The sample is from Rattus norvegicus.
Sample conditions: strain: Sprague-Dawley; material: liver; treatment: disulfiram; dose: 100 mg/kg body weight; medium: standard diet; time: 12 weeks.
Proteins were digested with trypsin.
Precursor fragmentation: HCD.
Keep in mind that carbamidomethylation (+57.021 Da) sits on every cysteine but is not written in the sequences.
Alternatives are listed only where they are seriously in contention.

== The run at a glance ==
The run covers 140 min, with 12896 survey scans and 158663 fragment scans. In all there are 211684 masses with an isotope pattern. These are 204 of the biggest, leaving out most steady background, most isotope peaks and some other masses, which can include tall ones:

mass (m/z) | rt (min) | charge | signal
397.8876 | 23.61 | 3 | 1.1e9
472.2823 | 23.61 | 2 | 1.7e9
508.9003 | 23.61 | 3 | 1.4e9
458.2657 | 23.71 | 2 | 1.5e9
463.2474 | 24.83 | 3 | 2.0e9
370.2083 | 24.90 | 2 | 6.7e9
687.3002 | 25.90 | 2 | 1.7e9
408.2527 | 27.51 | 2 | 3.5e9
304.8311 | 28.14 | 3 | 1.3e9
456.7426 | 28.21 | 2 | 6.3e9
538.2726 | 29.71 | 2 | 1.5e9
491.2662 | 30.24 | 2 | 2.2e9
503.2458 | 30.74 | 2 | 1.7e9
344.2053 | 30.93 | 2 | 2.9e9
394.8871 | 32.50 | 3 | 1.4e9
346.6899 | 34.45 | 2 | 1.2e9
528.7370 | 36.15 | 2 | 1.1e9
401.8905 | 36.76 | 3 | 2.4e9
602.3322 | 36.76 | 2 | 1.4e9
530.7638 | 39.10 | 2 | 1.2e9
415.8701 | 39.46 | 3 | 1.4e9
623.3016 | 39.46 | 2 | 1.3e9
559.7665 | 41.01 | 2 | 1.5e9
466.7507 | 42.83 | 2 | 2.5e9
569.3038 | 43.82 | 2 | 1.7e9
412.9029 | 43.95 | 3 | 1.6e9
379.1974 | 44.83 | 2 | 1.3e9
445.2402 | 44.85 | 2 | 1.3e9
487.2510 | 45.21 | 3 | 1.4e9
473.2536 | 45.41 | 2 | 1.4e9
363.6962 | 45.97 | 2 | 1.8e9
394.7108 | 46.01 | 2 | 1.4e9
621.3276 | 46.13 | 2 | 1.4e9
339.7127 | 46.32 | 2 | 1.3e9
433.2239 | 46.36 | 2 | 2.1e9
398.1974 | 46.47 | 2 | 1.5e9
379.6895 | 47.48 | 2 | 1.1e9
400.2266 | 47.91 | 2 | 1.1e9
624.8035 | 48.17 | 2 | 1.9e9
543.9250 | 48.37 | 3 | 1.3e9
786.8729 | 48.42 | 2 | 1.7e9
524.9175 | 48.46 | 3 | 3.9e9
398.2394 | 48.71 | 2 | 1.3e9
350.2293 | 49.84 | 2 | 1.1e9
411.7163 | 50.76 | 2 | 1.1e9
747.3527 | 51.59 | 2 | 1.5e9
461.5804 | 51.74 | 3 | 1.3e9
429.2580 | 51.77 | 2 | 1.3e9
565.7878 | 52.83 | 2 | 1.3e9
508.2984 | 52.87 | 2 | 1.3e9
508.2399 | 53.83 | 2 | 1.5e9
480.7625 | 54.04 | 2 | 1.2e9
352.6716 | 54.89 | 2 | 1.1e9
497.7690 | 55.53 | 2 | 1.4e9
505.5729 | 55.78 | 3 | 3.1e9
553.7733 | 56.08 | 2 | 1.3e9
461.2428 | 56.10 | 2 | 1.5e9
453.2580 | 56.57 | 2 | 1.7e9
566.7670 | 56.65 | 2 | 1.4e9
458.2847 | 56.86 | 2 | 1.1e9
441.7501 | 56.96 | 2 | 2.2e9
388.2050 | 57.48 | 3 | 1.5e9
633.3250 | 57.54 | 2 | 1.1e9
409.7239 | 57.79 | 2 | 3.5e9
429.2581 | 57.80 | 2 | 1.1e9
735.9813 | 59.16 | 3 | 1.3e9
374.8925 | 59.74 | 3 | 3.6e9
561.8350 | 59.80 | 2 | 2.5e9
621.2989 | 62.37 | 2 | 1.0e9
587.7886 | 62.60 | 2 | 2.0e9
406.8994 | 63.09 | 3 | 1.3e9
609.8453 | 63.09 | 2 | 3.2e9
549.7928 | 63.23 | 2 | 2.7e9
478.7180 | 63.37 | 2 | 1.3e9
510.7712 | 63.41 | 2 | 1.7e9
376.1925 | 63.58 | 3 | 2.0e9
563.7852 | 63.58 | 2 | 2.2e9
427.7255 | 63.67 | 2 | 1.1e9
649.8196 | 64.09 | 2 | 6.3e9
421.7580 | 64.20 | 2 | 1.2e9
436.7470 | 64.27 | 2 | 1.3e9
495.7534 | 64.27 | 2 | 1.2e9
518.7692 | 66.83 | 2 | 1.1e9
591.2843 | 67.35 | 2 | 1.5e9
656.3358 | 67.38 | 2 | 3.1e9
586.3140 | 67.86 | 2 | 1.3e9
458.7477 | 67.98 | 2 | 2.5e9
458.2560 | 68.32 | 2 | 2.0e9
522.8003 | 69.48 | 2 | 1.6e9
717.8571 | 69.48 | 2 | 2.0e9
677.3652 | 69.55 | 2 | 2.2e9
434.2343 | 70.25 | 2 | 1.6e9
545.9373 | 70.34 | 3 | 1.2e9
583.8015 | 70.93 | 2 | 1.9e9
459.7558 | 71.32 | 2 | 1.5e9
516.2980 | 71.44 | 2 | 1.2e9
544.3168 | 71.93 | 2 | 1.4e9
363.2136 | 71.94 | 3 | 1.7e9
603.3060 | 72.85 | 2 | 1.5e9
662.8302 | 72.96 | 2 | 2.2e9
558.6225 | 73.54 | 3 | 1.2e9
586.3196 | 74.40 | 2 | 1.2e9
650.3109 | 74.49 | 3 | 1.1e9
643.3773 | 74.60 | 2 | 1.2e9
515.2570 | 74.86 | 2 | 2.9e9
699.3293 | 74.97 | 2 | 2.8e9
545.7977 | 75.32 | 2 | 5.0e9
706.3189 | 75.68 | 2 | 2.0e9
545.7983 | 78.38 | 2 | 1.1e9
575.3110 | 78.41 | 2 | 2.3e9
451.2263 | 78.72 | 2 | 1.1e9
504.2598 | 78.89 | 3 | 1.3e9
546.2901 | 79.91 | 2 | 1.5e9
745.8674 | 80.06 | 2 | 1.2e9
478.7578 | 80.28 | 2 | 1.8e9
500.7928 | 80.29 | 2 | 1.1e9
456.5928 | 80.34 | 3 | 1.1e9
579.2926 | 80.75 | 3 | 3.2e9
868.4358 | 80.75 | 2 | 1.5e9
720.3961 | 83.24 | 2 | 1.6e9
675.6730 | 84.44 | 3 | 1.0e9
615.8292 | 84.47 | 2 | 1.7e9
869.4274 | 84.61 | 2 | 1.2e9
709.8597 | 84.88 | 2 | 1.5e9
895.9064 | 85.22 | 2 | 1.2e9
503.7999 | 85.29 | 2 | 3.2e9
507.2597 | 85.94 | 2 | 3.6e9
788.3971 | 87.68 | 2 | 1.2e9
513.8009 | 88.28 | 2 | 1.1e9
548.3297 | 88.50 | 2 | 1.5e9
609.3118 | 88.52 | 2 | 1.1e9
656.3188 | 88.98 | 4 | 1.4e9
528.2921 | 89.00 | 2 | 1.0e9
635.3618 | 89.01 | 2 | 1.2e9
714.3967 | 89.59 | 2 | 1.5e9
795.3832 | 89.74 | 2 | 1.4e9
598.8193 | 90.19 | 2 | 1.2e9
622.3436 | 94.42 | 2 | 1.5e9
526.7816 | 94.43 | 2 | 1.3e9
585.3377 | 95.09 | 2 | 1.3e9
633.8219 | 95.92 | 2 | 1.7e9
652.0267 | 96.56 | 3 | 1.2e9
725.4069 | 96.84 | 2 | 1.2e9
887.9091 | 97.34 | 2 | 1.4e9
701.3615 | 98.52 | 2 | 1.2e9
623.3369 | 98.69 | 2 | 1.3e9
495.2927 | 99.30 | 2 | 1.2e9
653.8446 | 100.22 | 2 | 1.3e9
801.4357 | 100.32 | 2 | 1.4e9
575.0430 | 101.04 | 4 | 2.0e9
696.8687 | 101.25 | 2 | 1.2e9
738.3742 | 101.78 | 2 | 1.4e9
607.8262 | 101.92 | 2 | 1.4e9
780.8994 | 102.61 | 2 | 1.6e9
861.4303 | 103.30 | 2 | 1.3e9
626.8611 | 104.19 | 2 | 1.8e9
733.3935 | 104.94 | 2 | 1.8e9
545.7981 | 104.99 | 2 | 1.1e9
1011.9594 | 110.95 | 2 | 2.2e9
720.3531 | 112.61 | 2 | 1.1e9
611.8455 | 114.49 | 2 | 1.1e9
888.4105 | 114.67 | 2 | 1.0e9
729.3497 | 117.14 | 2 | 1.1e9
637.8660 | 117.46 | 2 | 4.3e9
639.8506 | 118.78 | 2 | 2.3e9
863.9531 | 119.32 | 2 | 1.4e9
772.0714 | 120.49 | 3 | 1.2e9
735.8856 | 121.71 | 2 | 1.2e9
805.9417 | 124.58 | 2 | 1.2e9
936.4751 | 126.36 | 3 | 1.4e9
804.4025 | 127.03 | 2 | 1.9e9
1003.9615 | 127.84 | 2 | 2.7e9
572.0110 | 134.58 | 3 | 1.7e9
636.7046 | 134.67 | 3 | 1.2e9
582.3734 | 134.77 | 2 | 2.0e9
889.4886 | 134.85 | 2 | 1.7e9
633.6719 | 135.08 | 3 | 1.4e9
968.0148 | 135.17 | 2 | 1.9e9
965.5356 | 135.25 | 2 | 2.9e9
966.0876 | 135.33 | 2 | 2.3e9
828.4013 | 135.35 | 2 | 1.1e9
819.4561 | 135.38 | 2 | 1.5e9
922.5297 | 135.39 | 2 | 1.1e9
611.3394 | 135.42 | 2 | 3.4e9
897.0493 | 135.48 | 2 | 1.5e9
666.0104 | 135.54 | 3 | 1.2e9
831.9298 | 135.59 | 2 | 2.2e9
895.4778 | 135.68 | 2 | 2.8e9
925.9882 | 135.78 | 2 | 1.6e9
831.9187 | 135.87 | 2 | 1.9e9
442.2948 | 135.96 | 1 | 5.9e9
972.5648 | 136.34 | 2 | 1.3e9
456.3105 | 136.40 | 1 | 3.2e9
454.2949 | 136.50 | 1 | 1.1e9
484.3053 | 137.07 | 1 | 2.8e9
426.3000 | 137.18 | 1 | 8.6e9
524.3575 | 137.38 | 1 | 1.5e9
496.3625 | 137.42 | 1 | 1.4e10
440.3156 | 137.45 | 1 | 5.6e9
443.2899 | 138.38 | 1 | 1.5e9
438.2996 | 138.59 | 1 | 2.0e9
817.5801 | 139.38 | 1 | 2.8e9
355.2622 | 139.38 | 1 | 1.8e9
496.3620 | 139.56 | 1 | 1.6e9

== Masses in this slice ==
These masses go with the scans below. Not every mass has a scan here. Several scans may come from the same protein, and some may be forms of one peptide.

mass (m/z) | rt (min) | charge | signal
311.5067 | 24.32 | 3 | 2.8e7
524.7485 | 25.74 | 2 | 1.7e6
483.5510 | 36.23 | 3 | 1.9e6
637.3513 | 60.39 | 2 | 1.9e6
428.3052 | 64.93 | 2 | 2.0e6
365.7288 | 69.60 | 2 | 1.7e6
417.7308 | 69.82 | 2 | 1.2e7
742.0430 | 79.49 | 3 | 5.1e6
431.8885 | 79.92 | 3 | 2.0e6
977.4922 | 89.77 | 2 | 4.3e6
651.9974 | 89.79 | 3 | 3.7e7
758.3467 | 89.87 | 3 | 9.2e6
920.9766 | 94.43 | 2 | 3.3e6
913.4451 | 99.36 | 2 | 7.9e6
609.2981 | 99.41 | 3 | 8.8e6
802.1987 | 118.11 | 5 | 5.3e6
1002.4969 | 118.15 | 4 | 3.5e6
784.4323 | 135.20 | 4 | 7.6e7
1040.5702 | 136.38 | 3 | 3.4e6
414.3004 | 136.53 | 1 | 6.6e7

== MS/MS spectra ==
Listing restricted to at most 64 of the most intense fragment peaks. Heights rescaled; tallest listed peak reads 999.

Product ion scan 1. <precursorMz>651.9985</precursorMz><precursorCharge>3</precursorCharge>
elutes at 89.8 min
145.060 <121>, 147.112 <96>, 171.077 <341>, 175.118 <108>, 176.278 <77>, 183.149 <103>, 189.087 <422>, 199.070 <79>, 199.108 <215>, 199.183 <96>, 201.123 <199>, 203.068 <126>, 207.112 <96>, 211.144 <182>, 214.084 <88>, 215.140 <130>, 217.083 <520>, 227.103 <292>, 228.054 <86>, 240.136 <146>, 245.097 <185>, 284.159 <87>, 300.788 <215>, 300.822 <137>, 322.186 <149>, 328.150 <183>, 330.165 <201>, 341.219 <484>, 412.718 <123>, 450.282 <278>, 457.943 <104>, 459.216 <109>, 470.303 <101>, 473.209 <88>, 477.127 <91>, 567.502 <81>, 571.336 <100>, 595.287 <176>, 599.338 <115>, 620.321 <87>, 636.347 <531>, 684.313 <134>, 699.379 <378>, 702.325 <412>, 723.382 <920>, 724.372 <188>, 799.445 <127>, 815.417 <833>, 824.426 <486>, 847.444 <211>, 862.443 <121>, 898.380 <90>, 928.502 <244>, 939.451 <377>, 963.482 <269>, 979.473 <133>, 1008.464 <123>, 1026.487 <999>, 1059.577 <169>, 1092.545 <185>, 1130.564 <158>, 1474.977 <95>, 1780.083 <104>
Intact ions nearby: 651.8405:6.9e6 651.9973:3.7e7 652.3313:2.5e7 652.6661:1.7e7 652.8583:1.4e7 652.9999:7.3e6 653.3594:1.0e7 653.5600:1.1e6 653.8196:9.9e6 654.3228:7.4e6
Sequences that fit: {"TDLEKDIISDTSGEFRK": "confident"}
Marked peaks: internal-SG = 145.060, y1 = 147.112, a2 = 189.087, b2-H2O = 199.070, internal-IS = 201.123, internal-SD = 203.068, b2 = 217.083, b3 = 330.165, y7(2+) = 412.718, y3 = 450.282, b4 = 459.216, y5 = 636.347, b6-H2O = 684.313, b6 = 702.325, y6 = 723.382, b7 = 815.417, y7 = 824.426, b8 = 928.502, y8 = 939.451, y9-H2O = 1008.464, y9 = 1026.487, b10 = 1130.564
Probable second peptide in the scan: IPETYPFNPPK/2 at m/z 651.84, with b2 = 211.144, y3 = 341.219, y6 = 699.379, y7 = 862.443, y9 = 1092.545

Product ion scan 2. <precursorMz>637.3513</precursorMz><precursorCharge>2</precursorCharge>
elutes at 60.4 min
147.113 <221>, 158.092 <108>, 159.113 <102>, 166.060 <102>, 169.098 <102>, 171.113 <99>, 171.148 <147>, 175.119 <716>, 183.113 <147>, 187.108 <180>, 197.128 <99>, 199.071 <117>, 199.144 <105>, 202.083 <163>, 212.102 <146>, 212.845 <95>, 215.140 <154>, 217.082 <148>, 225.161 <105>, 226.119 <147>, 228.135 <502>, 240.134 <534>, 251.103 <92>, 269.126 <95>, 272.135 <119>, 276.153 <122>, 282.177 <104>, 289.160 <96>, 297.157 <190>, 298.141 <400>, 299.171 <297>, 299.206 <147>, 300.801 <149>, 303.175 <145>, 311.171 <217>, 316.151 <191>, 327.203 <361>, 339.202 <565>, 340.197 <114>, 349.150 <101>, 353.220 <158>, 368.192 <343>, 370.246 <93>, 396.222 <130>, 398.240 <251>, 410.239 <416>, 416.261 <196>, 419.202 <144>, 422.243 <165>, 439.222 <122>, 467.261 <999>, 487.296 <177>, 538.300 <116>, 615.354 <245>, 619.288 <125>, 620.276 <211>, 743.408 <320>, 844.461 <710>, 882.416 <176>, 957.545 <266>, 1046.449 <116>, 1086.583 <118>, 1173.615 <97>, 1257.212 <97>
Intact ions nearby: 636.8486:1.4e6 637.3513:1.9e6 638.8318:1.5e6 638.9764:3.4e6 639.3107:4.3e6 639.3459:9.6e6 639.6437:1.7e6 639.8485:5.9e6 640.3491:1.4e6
Sequences that fit: {"VSELTQQALQR isolated at M+1": "confident"}
Marked peaks: y1-NH3 = 158.092, a2 = 159.113, b2-H2O = 169.098, y1 = 175.119, b2 = 187.108, b3-H2O = 298.141, y2 = 303.175, b3 = 316.151, y3 = 416.261, y4 = 487.296, y5 = 615.354, y6 = 743.408, y7 = 844.461, y8 = 957.545, y9 = 1086.583, y10 = 1173.615

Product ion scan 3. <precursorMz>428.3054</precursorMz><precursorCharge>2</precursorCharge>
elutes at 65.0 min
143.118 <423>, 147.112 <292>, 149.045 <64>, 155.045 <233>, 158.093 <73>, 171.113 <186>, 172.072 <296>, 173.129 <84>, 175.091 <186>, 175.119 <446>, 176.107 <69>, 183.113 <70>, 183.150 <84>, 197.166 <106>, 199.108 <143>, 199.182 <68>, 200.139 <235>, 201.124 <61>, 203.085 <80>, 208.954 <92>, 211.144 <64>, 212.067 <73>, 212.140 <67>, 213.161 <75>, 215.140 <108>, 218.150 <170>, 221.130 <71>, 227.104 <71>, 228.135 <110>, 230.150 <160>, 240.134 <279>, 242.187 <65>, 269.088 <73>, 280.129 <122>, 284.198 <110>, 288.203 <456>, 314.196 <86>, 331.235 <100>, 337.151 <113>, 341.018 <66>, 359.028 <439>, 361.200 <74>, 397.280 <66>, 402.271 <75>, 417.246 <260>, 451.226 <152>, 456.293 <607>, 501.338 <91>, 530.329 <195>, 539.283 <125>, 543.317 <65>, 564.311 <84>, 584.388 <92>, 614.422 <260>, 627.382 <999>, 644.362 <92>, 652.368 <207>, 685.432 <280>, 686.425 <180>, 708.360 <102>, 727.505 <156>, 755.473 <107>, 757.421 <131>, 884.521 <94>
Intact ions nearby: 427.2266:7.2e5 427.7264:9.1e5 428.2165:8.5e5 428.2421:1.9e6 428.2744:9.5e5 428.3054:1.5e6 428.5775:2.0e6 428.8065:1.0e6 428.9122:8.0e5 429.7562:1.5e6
Sequences that fit: {"KLLVALAK": "probable"}
Marked peaks: y1 = 147.112, y2-H2O = 200.139, y2-NH3 = 201.124, y2 = 218.150, b2 = 242.187, y3 = 331.235, y4 = 402.271, y5 = 501.338, y6 = 614.422, y7 = 727.505
Probable second peptide in the scan: GNNLEKPLELR/3 at m/z 428.24, with b2 = 172.072, y1 = 175.119, y2 = 288.203, y3 = 417.246, y4 = 530.329, y5 = 627.382, y6 = 755.473, y7 = 884.521

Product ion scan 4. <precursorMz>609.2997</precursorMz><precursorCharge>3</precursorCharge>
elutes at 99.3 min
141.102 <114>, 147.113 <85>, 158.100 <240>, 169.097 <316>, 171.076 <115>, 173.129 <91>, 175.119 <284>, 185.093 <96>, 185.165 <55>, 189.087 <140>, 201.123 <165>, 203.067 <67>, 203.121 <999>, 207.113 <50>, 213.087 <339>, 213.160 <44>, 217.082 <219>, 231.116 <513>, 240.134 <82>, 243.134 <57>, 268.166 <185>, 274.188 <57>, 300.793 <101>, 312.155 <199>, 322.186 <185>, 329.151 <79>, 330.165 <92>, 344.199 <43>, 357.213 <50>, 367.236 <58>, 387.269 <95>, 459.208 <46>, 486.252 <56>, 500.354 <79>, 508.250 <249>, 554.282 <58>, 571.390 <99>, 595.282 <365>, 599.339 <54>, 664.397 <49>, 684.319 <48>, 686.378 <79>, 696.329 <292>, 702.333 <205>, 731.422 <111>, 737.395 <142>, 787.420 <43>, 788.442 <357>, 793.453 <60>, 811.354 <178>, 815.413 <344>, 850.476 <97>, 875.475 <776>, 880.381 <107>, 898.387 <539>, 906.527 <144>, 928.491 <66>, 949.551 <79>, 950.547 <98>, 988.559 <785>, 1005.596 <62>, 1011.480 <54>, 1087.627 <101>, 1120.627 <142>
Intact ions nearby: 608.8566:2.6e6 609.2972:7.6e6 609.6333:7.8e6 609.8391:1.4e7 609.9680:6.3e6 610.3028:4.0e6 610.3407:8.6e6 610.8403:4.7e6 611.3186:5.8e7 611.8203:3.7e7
Against scan 1, the neutral mass is about 128.10 Da lighter. The peaks in common include that scan's b2, b3, b4, b6, b7 and b8. Shifted by that mass: scan 1's y3 to 322.186 (y2 here), y5 to 508.250 (y4 here), y6 to 595.282 (y5 here), y7 to 696.329 (y6 here), y8 to 811.354 (y7 here).
Sequences that fit: {"TDLEKDIISDTSGEFR": "confident"}
Marked peaks: y1 = 175.119, a2 = 189.087, b2 = 217.082, b3-H2O = 312.155, y2 = 322.186, b3 = 330.165, internal-KDI = 357.213, b4 = 459.208, internal-DLEK = 486.252, y4 = 508.250, y5 = 595.282, b6-H2O = 684.319, y6 = 696.329, b6 = 702.333, a7 = 787.420, y7 = 811.354, b7 = 815.413, y8-H2O = 880.381, y8 = 898.387, b8 = 928.491, y9 = 1011.480

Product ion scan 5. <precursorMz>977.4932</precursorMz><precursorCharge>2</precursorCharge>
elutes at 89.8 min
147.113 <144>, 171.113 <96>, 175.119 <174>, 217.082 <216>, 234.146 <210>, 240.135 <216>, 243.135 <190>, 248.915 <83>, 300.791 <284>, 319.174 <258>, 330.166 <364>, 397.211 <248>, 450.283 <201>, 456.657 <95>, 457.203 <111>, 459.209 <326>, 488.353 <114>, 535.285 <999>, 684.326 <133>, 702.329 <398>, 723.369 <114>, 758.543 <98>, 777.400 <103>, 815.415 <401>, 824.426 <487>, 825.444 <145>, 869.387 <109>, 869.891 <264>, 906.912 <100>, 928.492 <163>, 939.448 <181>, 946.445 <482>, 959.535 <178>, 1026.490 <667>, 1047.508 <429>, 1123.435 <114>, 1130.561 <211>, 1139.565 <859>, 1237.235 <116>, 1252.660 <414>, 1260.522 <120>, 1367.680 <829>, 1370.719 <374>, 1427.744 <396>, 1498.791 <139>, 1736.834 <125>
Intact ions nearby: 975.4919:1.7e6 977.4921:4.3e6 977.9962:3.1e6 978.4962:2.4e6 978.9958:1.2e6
The same neutral mass as scan 1, at another charge and at about the same time. Recurring here: that scan's b8, b10, y1, y3, y6, y7, y8 and y9.
Sequences that fit: {"TDLEKDIISDTSGEFRK": "confident"}
Marked peaks: y1 = 147.113, b2 = 217.082, internal-LE = 243.135, b3 = 330.166, y3 = 450.283, b4 = 459.209, b6-H2O = 684.326, b6 = 702.329, y6 = 723.369, b7 = 815.415, y7 = 824.426, b8 = 928.492, y8 = 939.448, y9 = 1026.490, b10 = 1130.561, y10 = 1139.565, y11 = 1252.660, y12 = 1367.680

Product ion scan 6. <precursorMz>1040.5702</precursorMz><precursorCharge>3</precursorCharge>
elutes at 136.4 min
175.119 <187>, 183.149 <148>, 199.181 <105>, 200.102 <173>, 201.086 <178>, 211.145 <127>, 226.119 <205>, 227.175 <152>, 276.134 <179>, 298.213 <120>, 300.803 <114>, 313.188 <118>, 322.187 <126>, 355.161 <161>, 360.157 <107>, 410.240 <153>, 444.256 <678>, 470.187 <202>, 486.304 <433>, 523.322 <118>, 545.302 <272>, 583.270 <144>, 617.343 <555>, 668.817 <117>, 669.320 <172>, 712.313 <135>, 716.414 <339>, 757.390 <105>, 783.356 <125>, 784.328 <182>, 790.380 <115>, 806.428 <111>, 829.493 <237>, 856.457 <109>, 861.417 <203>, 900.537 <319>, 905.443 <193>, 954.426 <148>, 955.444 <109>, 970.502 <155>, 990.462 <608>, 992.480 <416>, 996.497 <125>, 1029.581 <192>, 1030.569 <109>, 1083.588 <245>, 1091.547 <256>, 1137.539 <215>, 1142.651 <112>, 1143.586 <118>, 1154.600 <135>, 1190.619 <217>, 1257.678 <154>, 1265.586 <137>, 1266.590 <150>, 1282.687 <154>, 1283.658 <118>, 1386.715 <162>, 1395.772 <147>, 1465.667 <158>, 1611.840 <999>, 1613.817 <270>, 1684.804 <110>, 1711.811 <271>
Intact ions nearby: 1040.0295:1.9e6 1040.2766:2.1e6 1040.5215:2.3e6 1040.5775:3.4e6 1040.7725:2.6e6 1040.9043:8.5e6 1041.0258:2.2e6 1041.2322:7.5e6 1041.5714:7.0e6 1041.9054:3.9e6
Sequences that fit: {"LLAVEACVNIAQLLPQEDLEALVMPTLR": "confident"}
Marked peaks: y1 = 175.119, a2 = 199.181, b2 = 227.175, b3 = 298.213, internal-IAQ = 313.188, internal-PQE = 355.161, internal-PQED = 470.187, y4 = 486.304, internal-PQEDL = 583.270, y5 = 617.343, internal-PQEDLE = 712.313, y6 = 716.414, b7 = 757.390, y14(2+) = 806.428, y7 = 829.493, b8 = 856.457, y8 = 900.537, b9 = 970.502, y9 = 1029.581, b10 = 1083.588, y10 = 1142.651, y11 = 1257.678, b12 = 1282.687, y12 = 1386.715, b13 = 1395.772, y14 = 1611.840

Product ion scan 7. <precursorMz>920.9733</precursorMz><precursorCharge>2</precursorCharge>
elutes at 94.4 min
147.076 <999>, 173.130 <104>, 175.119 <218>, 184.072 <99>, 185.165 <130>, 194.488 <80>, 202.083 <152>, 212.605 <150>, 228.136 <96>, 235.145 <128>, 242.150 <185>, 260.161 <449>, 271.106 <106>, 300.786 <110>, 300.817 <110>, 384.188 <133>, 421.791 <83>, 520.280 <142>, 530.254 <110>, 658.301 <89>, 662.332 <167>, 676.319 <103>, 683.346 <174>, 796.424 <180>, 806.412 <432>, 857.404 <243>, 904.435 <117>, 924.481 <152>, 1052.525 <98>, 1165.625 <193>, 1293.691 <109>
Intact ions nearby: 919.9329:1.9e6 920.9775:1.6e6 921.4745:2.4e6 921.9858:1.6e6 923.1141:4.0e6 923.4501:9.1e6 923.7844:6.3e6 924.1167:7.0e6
Sequences that fit: {"VYKEYLQQLQNSSLQ": "confident"}
Marked peaks: y1 = 147.076, internal-NS-H2O = 184.072, internal-NS = 202.083, a2 = 235.145, y2-H2O = 242.150, y2 = 260.161, b4 = 520.280, y5-H2O = 530.254, y6 = 676.319, b5 = 683.346, b6 = 796.424, b7 = 924.481, b8 = 1052.525, b9 = 1165.625, b10 = 1293.691

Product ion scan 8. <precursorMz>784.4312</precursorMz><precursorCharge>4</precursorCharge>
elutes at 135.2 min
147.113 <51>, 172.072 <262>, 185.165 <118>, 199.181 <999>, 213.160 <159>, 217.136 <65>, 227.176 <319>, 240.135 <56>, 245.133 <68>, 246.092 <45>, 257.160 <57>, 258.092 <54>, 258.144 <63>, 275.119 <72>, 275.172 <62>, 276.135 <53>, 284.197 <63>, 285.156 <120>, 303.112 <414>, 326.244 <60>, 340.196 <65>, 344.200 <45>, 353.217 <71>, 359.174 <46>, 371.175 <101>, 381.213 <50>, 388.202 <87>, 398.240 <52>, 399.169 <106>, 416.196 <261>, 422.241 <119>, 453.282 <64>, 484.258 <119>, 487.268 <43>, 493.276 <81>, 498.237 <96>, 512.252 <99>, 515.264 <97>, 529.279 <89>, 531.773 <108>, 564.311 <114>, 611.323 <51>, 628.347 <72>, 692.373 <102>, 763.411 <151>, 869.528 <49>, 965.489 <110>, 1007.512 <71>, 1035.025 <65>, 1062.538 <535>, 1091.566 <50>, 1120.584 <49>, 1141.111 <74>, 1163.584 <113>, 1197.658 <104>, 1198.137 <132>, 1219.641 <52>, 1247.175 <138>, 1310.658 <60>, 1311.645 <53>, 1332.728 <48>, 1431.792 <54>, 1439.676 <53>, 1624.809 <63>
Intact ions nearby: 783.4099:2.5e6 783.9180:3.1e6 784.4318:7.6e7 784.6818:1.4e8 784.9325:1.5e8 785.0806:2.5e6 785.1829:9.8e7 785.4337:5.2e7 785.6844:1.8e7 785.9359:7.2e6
Sequences that fit: not identified

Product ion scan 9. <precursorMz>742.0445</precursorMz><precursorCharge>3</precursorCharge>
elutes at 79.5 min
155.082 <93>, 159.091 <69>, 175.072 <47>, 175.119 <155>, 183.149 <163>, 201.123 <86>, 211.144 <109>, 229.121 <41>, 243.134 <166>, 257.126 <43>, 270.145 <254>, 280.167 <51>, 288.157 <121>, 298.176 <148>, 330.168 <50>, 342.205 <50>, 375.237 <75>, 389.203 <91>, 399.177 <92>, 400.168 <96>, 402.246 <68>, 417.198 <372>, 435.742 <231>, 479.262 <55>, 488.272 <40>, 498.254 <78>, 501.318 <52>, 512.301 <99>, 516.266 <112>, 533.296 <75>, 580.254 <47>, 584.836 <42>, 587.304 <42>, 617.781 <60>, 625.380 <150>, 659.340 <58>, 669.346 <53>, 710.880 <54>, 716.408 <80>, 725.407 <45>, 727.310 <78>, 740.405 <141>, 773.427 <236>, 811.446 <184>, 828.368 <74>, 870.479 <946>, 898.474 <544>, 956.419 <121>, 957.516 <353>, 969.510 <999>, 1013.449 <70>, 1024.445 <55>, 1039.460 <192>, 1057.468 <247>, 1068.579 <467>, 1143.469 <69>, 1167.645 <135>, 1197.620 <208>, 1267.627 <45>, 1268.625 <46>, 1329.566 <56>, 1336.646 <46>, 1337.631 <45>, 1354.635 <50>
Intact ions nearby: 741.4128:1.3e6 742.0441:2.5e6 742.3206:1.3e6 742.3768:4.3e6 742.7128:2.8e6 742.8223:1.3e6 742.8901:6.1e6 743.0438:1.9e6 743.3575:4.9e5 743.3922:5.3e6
Sequences that fit: {"GAQADHFTQTPLSPGSQVQVR": "confident"}
Marked peaks: y1 = 175.119, b3 = 257.126, internal-PLS-H2O = 280.167, internal-PLS = 298.176, y3 = 402.246, y8(2+) = 435.742, y9(2+) = 479.262, y4 = 501.318, b6 = 580.254, y6 = 716.408, b7 = 727.310, y14-H2O(2+) = 740.405, y7 = 773.427, b8 = 828.368, y8 = 870.479, b9 = 956.419, y9 = 957.516, b10-H2O = 1039.460, b10 = 1057.468, y11 = 1167.645, b12 = 1267.627, b12 isotope = 1268.625, b13-H2O = 1336.646, b13-NH3 = 1337.631, b13 = 1354.635

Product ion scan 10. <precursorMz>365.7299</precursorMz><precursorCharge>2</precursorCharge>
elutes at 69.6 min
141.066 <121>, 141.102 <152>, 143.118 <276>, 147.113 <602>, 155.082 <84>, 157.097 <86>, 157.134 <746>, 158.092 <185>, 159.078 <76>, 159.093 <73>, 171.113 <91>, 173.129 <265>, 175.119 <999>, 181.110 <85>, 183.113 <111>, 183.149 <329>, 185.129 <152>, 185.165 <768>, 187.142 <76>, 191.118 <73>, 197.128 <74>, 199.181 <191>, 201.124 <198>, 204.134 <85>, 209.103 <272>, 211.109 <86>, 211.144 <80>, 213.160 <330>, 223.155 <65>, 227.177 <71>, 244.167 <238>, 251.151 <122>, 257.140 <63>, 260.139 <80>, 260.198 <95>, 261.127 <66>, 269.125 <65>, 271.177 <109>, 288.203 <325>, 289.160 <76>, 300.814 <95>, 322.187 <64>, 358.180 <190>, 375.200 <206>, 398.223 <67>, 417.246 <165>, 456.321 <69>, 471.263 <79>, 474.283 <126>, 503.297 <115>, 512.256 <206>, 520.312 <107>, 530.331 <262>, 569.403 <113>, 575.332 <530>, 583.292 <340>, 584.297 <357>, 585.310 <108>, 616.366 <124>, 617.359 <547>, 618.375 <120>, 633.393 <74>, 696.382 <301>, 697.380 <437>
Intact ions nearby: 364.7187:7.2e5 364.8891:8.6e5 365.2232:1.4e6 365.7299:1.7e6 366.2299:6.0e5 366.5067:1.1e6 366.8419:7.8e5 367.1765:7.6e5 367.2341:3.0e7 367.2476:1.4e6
Sequences that fit: no reliable match

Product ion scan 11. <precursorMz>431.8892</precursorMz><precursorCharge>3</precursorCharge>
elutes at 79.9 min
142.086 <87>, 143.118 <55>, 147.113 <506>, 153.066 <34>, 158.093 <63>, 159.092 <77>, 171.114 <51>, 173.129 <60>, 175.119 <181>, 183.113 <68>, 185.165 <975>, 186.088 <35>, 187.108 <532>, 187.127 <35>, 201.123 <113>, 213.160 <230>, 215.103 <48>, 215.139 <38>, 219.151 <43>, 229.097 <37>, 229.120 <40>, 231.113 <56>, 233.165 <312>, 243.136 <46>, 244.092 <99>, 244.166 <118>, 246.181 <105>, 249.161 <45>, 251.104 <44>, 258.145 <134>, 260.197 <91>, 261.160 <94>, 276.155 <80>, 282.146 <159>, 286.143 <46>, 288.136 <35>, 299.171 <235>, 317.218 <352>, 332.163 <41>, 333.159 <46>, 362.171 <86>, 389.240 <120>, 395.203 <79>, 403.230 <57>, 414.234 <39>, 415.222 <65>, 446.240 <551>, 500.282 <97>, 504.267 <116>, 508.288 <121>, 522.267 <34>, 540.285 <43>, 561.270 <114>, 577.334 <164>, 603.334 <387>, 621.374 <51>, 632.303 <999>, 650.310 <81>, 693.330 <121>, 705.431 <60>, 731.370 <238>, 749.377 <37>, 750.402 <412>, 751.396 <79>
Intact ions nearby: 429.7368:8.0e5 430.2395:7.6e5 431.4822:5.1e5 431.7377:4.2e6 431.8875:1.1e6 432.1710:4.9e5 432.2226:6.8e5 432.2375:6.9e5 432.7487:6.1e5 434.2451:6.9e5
Sequences that fit: {"DVGDAMKPFSVK": "possible"}
Marked peaks: y1 = 147.113, a2 = 187.108, b2 = 215.103, y2 = 246.181, y10(2+) = 540.285, y5 = 577.334, y6 = 705.431
Probable second peptide in the scan: IFVDIEK/2 at m/z 432.25, with b2 = 261.160, y2 = 276.155, y3 = 389.240, y4 = 504.267, y5 = 603.334, y6 = 750.402

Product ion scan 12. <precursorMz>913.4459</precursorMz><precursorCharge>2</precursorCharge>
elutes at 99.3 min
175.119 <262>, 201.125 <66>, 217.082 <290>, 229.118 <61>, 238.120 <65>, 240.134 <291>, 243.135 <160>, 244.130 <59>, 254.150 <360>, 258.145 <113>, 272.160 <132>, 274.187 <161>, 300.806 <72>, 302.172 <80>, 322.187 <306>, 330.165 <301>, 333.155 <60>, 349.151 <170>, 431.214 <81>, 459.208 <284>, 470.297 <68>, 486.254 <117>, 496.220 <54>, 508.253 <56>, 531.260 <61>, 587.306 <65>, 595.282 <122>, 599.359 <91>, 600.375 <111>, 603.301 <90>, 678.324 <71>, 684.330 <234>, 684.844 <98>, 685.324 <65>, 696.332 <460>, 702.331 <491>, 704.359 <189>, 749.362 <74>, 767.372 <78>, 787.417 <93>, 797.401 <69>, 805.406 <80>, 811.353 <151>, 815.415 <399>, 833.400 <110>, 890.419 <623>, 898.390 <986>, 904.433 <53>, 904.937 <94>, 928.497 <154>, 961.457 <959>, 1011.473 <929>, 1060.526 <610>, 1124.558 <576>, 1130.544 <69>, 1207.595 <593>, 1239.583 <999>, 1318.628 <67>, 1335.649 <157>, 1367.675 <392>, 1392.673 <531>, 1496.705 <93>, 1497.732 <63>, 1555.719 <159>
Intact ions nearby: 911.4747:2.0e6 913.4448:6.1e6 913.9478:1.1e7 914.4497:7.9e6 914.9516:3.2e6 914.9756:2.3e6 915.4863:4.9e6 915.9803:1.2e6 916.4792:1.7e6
Same neutral mass as scan 4, at another charge and at about the same time. The peaks in common include scan 4's y1, y2, y4, y5, y6, y7, y8 and y9.
Sequences that fit: {"TDLEKDIISDTSGEFR": "confident"}
Marked peaks: y1 = 175.119, internal-IS = 201.125, b2 = 217.082, internal-DL = 229.118, internal-EK-H2O = 240.134, internal-LE = 243.135, internal-KD = 244.130, internal-EK = 258.145, a3 = 302.172, y2 = 322.187, b3 = 330.165, a4 = 431.214, b4 = 459.208, internal-KDII = 470.297, internal-DLEK = 486.254, y4 = 508.253, b5 = 587.306, y5 = 595.282, y6-H2O = 678.324, y6 = 696.332, b6 = 702.331, a7 = 787.417, b7-H2O = 797.401, y14(2+) = 805.406, y7 = 811.353, b7 = 815.415, y8 = 898.390, prec-H2O(2+) = 904.433, prec-NH3(2+) = 904.937, b8 = 928.497, y9 = 1011.473, y10 = 1124.558, y11 = 1239.583, b12 = 1318.628, y12 = 1367.675

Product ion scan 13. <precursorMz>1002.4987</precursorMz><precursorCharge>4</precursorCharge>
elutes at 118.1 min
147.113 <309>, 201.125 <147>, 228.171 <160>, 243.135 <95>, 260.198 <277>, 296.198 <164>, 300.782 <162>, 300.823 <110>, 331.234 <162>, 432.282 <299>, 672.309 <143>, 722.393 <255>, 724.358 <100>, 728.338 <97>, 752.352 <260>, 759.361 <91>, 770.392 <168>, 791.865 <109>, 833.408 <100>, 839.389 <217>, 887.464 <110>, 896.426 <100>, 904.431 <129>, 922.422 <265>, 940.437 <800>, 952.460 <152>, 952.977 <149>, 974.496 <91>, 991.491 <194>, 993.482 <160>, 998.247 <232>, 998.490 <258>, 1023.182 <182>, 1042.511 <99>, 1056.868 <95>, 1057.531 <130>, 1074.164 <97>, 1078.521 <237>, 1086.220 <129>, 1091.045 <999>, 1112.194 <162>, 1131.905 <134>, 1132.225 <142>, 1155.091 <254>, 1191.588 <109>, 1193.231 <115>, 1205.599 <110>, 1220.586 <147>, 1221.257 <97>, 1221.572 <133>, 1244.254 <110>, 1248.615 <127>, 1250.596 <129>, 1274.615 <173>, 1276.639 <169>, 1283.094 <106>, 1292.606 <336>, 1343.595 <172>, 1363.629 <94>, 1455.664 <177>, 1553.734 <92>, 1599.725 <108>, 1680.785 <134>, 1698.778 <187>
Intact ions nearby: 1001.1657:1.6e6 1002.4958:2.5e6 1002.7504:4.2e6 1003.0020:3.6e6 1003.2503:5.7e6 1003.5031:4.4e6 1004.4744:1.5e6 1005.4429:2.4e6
Sequences that fit: {"LSLEGDHSTPPSAYGSVKPYTNFDAERDALNIETAIK": "probable"}
Marked peaks: y1 = 147.113, b2 = 201.125, internal-VK = 228.171, internal-LE = 243.135, y2 = 260.198, b3-H2O = 296.198, y3 = 331.234, y4 = 432.282, y13(2+) = 722.393, a7 = 724.358, b14(2+) = 728.338, b7 = 752.352, y20(3+) = 770.392, b8 = 839.389, b9-H2O = 922.422, b9 = 940.437, y17-NH3(2+) = 952.460, prec-NH3(4+) = 998.247, prec-NH3(4+) isotope = 998.490, y28(3+) = 1023.182, y18(2+) = 1042.511, y29(3+) = 1056.868, y19(2+) = 1091.045, y20(2+) = 1155.091, b12 = 1221.572, b13-H2O = 1274.615, y23(2+) = 1276.639, b13 = 1292.606, b14 = 1455.664, b29(2+) = 1553.734, b16 = 1599.725, b17-H2O = 1680.785, b17 = 1698.778

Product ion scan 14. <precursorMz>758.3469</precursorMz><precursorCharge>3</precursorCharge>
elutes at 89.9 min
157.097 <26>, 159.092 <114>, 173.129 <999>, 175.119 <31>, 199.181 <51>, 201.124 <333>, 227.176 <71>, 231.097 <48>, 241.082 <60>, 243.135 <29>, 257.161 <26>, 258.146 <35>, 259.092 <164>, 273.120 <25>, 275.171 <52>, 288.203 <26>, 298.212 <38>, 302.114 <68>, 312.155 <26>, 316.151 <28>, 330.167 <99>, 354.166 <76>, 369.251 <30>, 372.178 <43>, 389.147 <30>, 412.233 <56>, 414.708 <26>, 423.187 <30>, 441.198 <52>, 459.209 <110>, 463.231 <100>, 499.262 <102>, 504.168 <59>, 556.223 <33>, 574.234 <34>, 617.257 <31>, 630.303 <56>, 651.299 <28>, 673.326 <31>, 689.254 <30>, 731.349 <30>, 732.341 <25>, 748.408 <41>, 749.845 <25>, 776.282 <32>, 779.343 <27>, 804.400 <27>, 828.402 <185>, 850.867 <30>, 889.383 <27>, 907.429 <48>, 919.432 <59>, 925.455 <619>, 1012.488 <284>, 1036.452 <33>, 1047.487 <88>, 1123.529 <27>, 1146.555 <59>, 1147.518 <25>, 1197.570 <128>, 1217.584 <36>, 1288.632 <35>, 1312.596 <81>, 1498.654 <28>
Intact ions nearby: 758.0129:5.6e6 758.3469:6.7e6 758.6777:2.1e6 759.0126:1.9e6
Sequences that fit: none found

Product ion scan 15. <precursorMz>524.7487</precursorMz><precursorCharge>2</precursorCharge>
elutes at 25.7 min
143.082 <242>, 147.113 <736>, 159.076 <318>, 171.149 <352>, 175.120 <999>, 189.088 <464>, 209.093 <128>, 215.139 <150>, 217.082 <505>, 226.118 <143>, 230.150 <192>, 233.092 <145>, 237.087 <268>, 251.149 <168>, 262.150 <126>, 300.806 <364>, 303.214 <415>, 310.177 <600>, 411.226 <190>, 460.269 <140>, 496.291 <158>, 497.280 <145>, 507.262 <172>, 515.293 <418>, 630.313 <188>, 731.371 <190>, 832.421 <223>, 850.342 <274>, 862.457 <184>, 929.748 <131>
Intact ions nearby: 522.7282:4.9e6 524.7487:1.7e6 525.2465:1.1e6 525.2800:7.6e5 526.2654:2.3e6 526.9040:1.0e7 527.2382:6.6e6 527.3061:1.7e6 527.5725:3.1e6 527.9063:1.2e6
Sequences that fit: {"SETTDPDKR": "confident"}
Marked peaks: y1 = 175.120, a2 = 189.088, b2 = 217.082, y2 = 303.214, y4-H2O = 497.280, y4 = 515.293, y5 = 630.313, y6 = 731.371, y7 = 832.421

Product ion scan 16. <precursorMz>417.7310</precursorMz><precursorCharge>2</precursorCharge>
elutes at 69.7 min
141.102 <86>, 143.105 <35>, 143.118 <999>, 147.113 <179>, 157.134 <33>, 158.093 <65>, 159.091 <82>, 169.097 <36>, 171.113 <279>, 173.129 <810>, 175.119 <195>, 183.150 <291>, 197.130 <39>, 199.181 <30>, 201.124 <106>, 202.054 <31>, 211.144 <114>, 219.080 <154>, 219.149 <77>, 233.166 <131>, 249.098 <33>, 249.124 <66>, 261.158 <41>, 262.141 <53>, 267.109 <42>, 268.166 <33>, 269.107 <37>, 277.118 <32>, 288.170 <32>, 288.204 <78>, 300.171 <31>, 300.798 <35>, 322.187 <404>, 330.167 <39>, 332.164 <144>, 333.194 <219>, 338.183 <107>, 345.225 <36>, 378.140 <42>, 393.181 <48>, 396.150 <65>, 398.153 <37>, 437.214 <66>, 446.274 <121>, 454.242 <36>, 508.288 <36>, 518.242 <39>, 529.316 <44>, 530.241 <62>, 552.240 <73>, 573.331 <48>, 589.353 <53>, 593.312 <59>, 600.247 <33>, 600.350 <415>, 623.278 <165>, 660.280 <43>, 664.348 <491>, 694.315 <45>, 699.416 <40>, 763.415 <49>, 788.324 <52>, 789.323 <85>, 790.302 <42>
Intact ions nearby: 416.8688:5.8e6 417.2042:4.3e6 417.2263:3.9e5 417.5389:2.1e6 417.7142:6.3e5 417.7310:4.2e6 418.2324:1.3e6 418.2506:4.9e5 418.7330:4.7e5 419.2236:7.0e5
Sequences that fit: {"AVAM[Oxidation]LWK": "confident"}
Marked peaks: a2 = 143.118, y1 = 147.113, imm(W) = 159.091, b2 = 171.113, internal-AM[Oxidation]L = 332.164, y2 = 333.194, y3 = 446.274, internal-AM[Oxidation]LW = 518.242, y4-CH4SO = 529.316, y4 = 593.312, y5-CH4SO = 600.350, y5 = 664.348, y6-CH4SO = 699.416, y6 = 763.415

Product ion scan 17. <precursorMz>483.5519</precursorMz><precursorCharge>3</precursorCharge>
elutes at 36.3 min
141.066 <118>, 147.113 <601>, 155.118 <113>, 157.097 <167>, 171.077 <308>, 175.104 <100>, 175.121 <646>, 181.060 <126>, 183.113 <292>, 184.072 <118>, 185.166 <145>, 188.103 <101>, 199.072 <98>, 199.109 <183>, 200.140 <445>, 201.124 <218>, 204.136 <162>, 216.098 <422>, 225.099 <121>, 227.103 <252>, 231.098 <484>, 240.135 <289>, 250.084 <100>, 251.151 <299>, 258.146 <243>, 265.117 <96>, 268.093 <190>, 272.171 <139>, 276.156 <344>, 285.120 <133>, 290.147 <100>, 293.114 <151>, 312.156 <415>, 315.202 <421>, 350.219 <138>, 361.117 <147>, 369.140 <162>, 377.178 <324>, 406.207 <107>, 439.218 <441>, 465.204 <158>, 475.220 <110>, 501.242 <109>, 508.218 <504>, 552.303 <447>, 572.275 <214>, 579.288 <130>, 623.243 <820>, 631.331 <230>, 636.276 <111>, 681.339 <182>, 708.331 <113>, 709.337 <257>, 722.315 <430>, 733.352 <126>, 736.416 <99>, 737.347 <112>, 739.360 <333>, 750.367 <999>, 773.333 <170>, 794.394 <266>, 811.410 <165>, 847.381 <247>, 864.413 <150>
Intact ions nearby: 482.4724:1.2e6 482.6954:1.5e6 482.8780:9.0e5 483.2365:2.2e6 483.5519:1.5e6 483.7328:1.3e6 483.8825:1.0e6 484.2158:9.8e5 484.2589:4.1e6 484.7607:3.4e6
Sequences that fit: none found

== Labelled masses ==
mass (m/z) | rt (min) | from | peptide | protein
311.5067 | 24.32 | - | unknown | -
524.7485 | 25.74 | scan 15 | SETTDPDKR | Cars1
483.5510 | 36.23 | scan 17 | unknown | -
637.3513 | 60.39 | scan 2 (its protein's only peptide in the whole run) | VSELTQQALQR isolated at M+1 | Pard3b (rests on one peptide)
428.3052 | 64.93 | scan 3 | KLLVALAK | Anxa2
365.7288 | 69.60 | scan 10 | unknown | -
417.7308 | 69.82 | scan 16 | AVAM[Oxidation]LWK | Sdhd
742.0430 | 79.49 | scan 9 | GAQADHFTQTPLSPGSQVQVR | Aarsd1
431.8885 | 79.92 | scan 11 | DVGDAMKPFSVK (uncertain) | Cars1, if the peptide is right
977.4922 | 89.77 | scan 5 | TDLEKDIISDTSGEFRK | Anxa2
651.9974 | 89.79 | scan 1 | TDLEKDIISDTSGEFRK | Anxa2
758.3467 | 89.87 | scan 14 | unknown | -
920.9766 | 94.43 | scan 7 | VYKEYLQQLQNSSLQ | Cars1
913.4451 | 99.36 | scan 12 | TDLEKDIISDTSGEFR | Anxa2
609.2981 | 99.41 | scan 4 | TDLEKDIISDTSGEFR | Anxa2
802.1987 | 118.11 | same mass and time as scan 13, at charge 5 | LSLEGDHSTPPSAYGSVKPYTNFDAERDALNIETAIK | Anxa2
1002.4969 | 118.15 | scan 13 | LSLEGDHSTPPSAYGSVKPYTNFDAERDALNIETAIK | Anxa2
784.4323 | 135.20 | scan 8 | unknown | -
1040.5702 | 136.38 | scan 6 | LLAVEACVNIAQLLPQEDLEALVMPTLR | Ppp2r1a
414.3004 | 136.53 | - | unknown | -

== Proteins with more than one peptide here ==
- Scans 1, 3, 4, 5, 12 and 13: 4 peptides of Annexin A2 (Anxa2, Q07936). These scans cover residues 11-47 and 153-176 of its 339 residues.
- Scans 7 and 15: 2 peptides of Cysteine--tRNA ligase, cytoplasmic (Cars1, A6HYC6). These scans cover residues 224-232 and 817-831 of its 831 residues. Scan 11 may belong here too.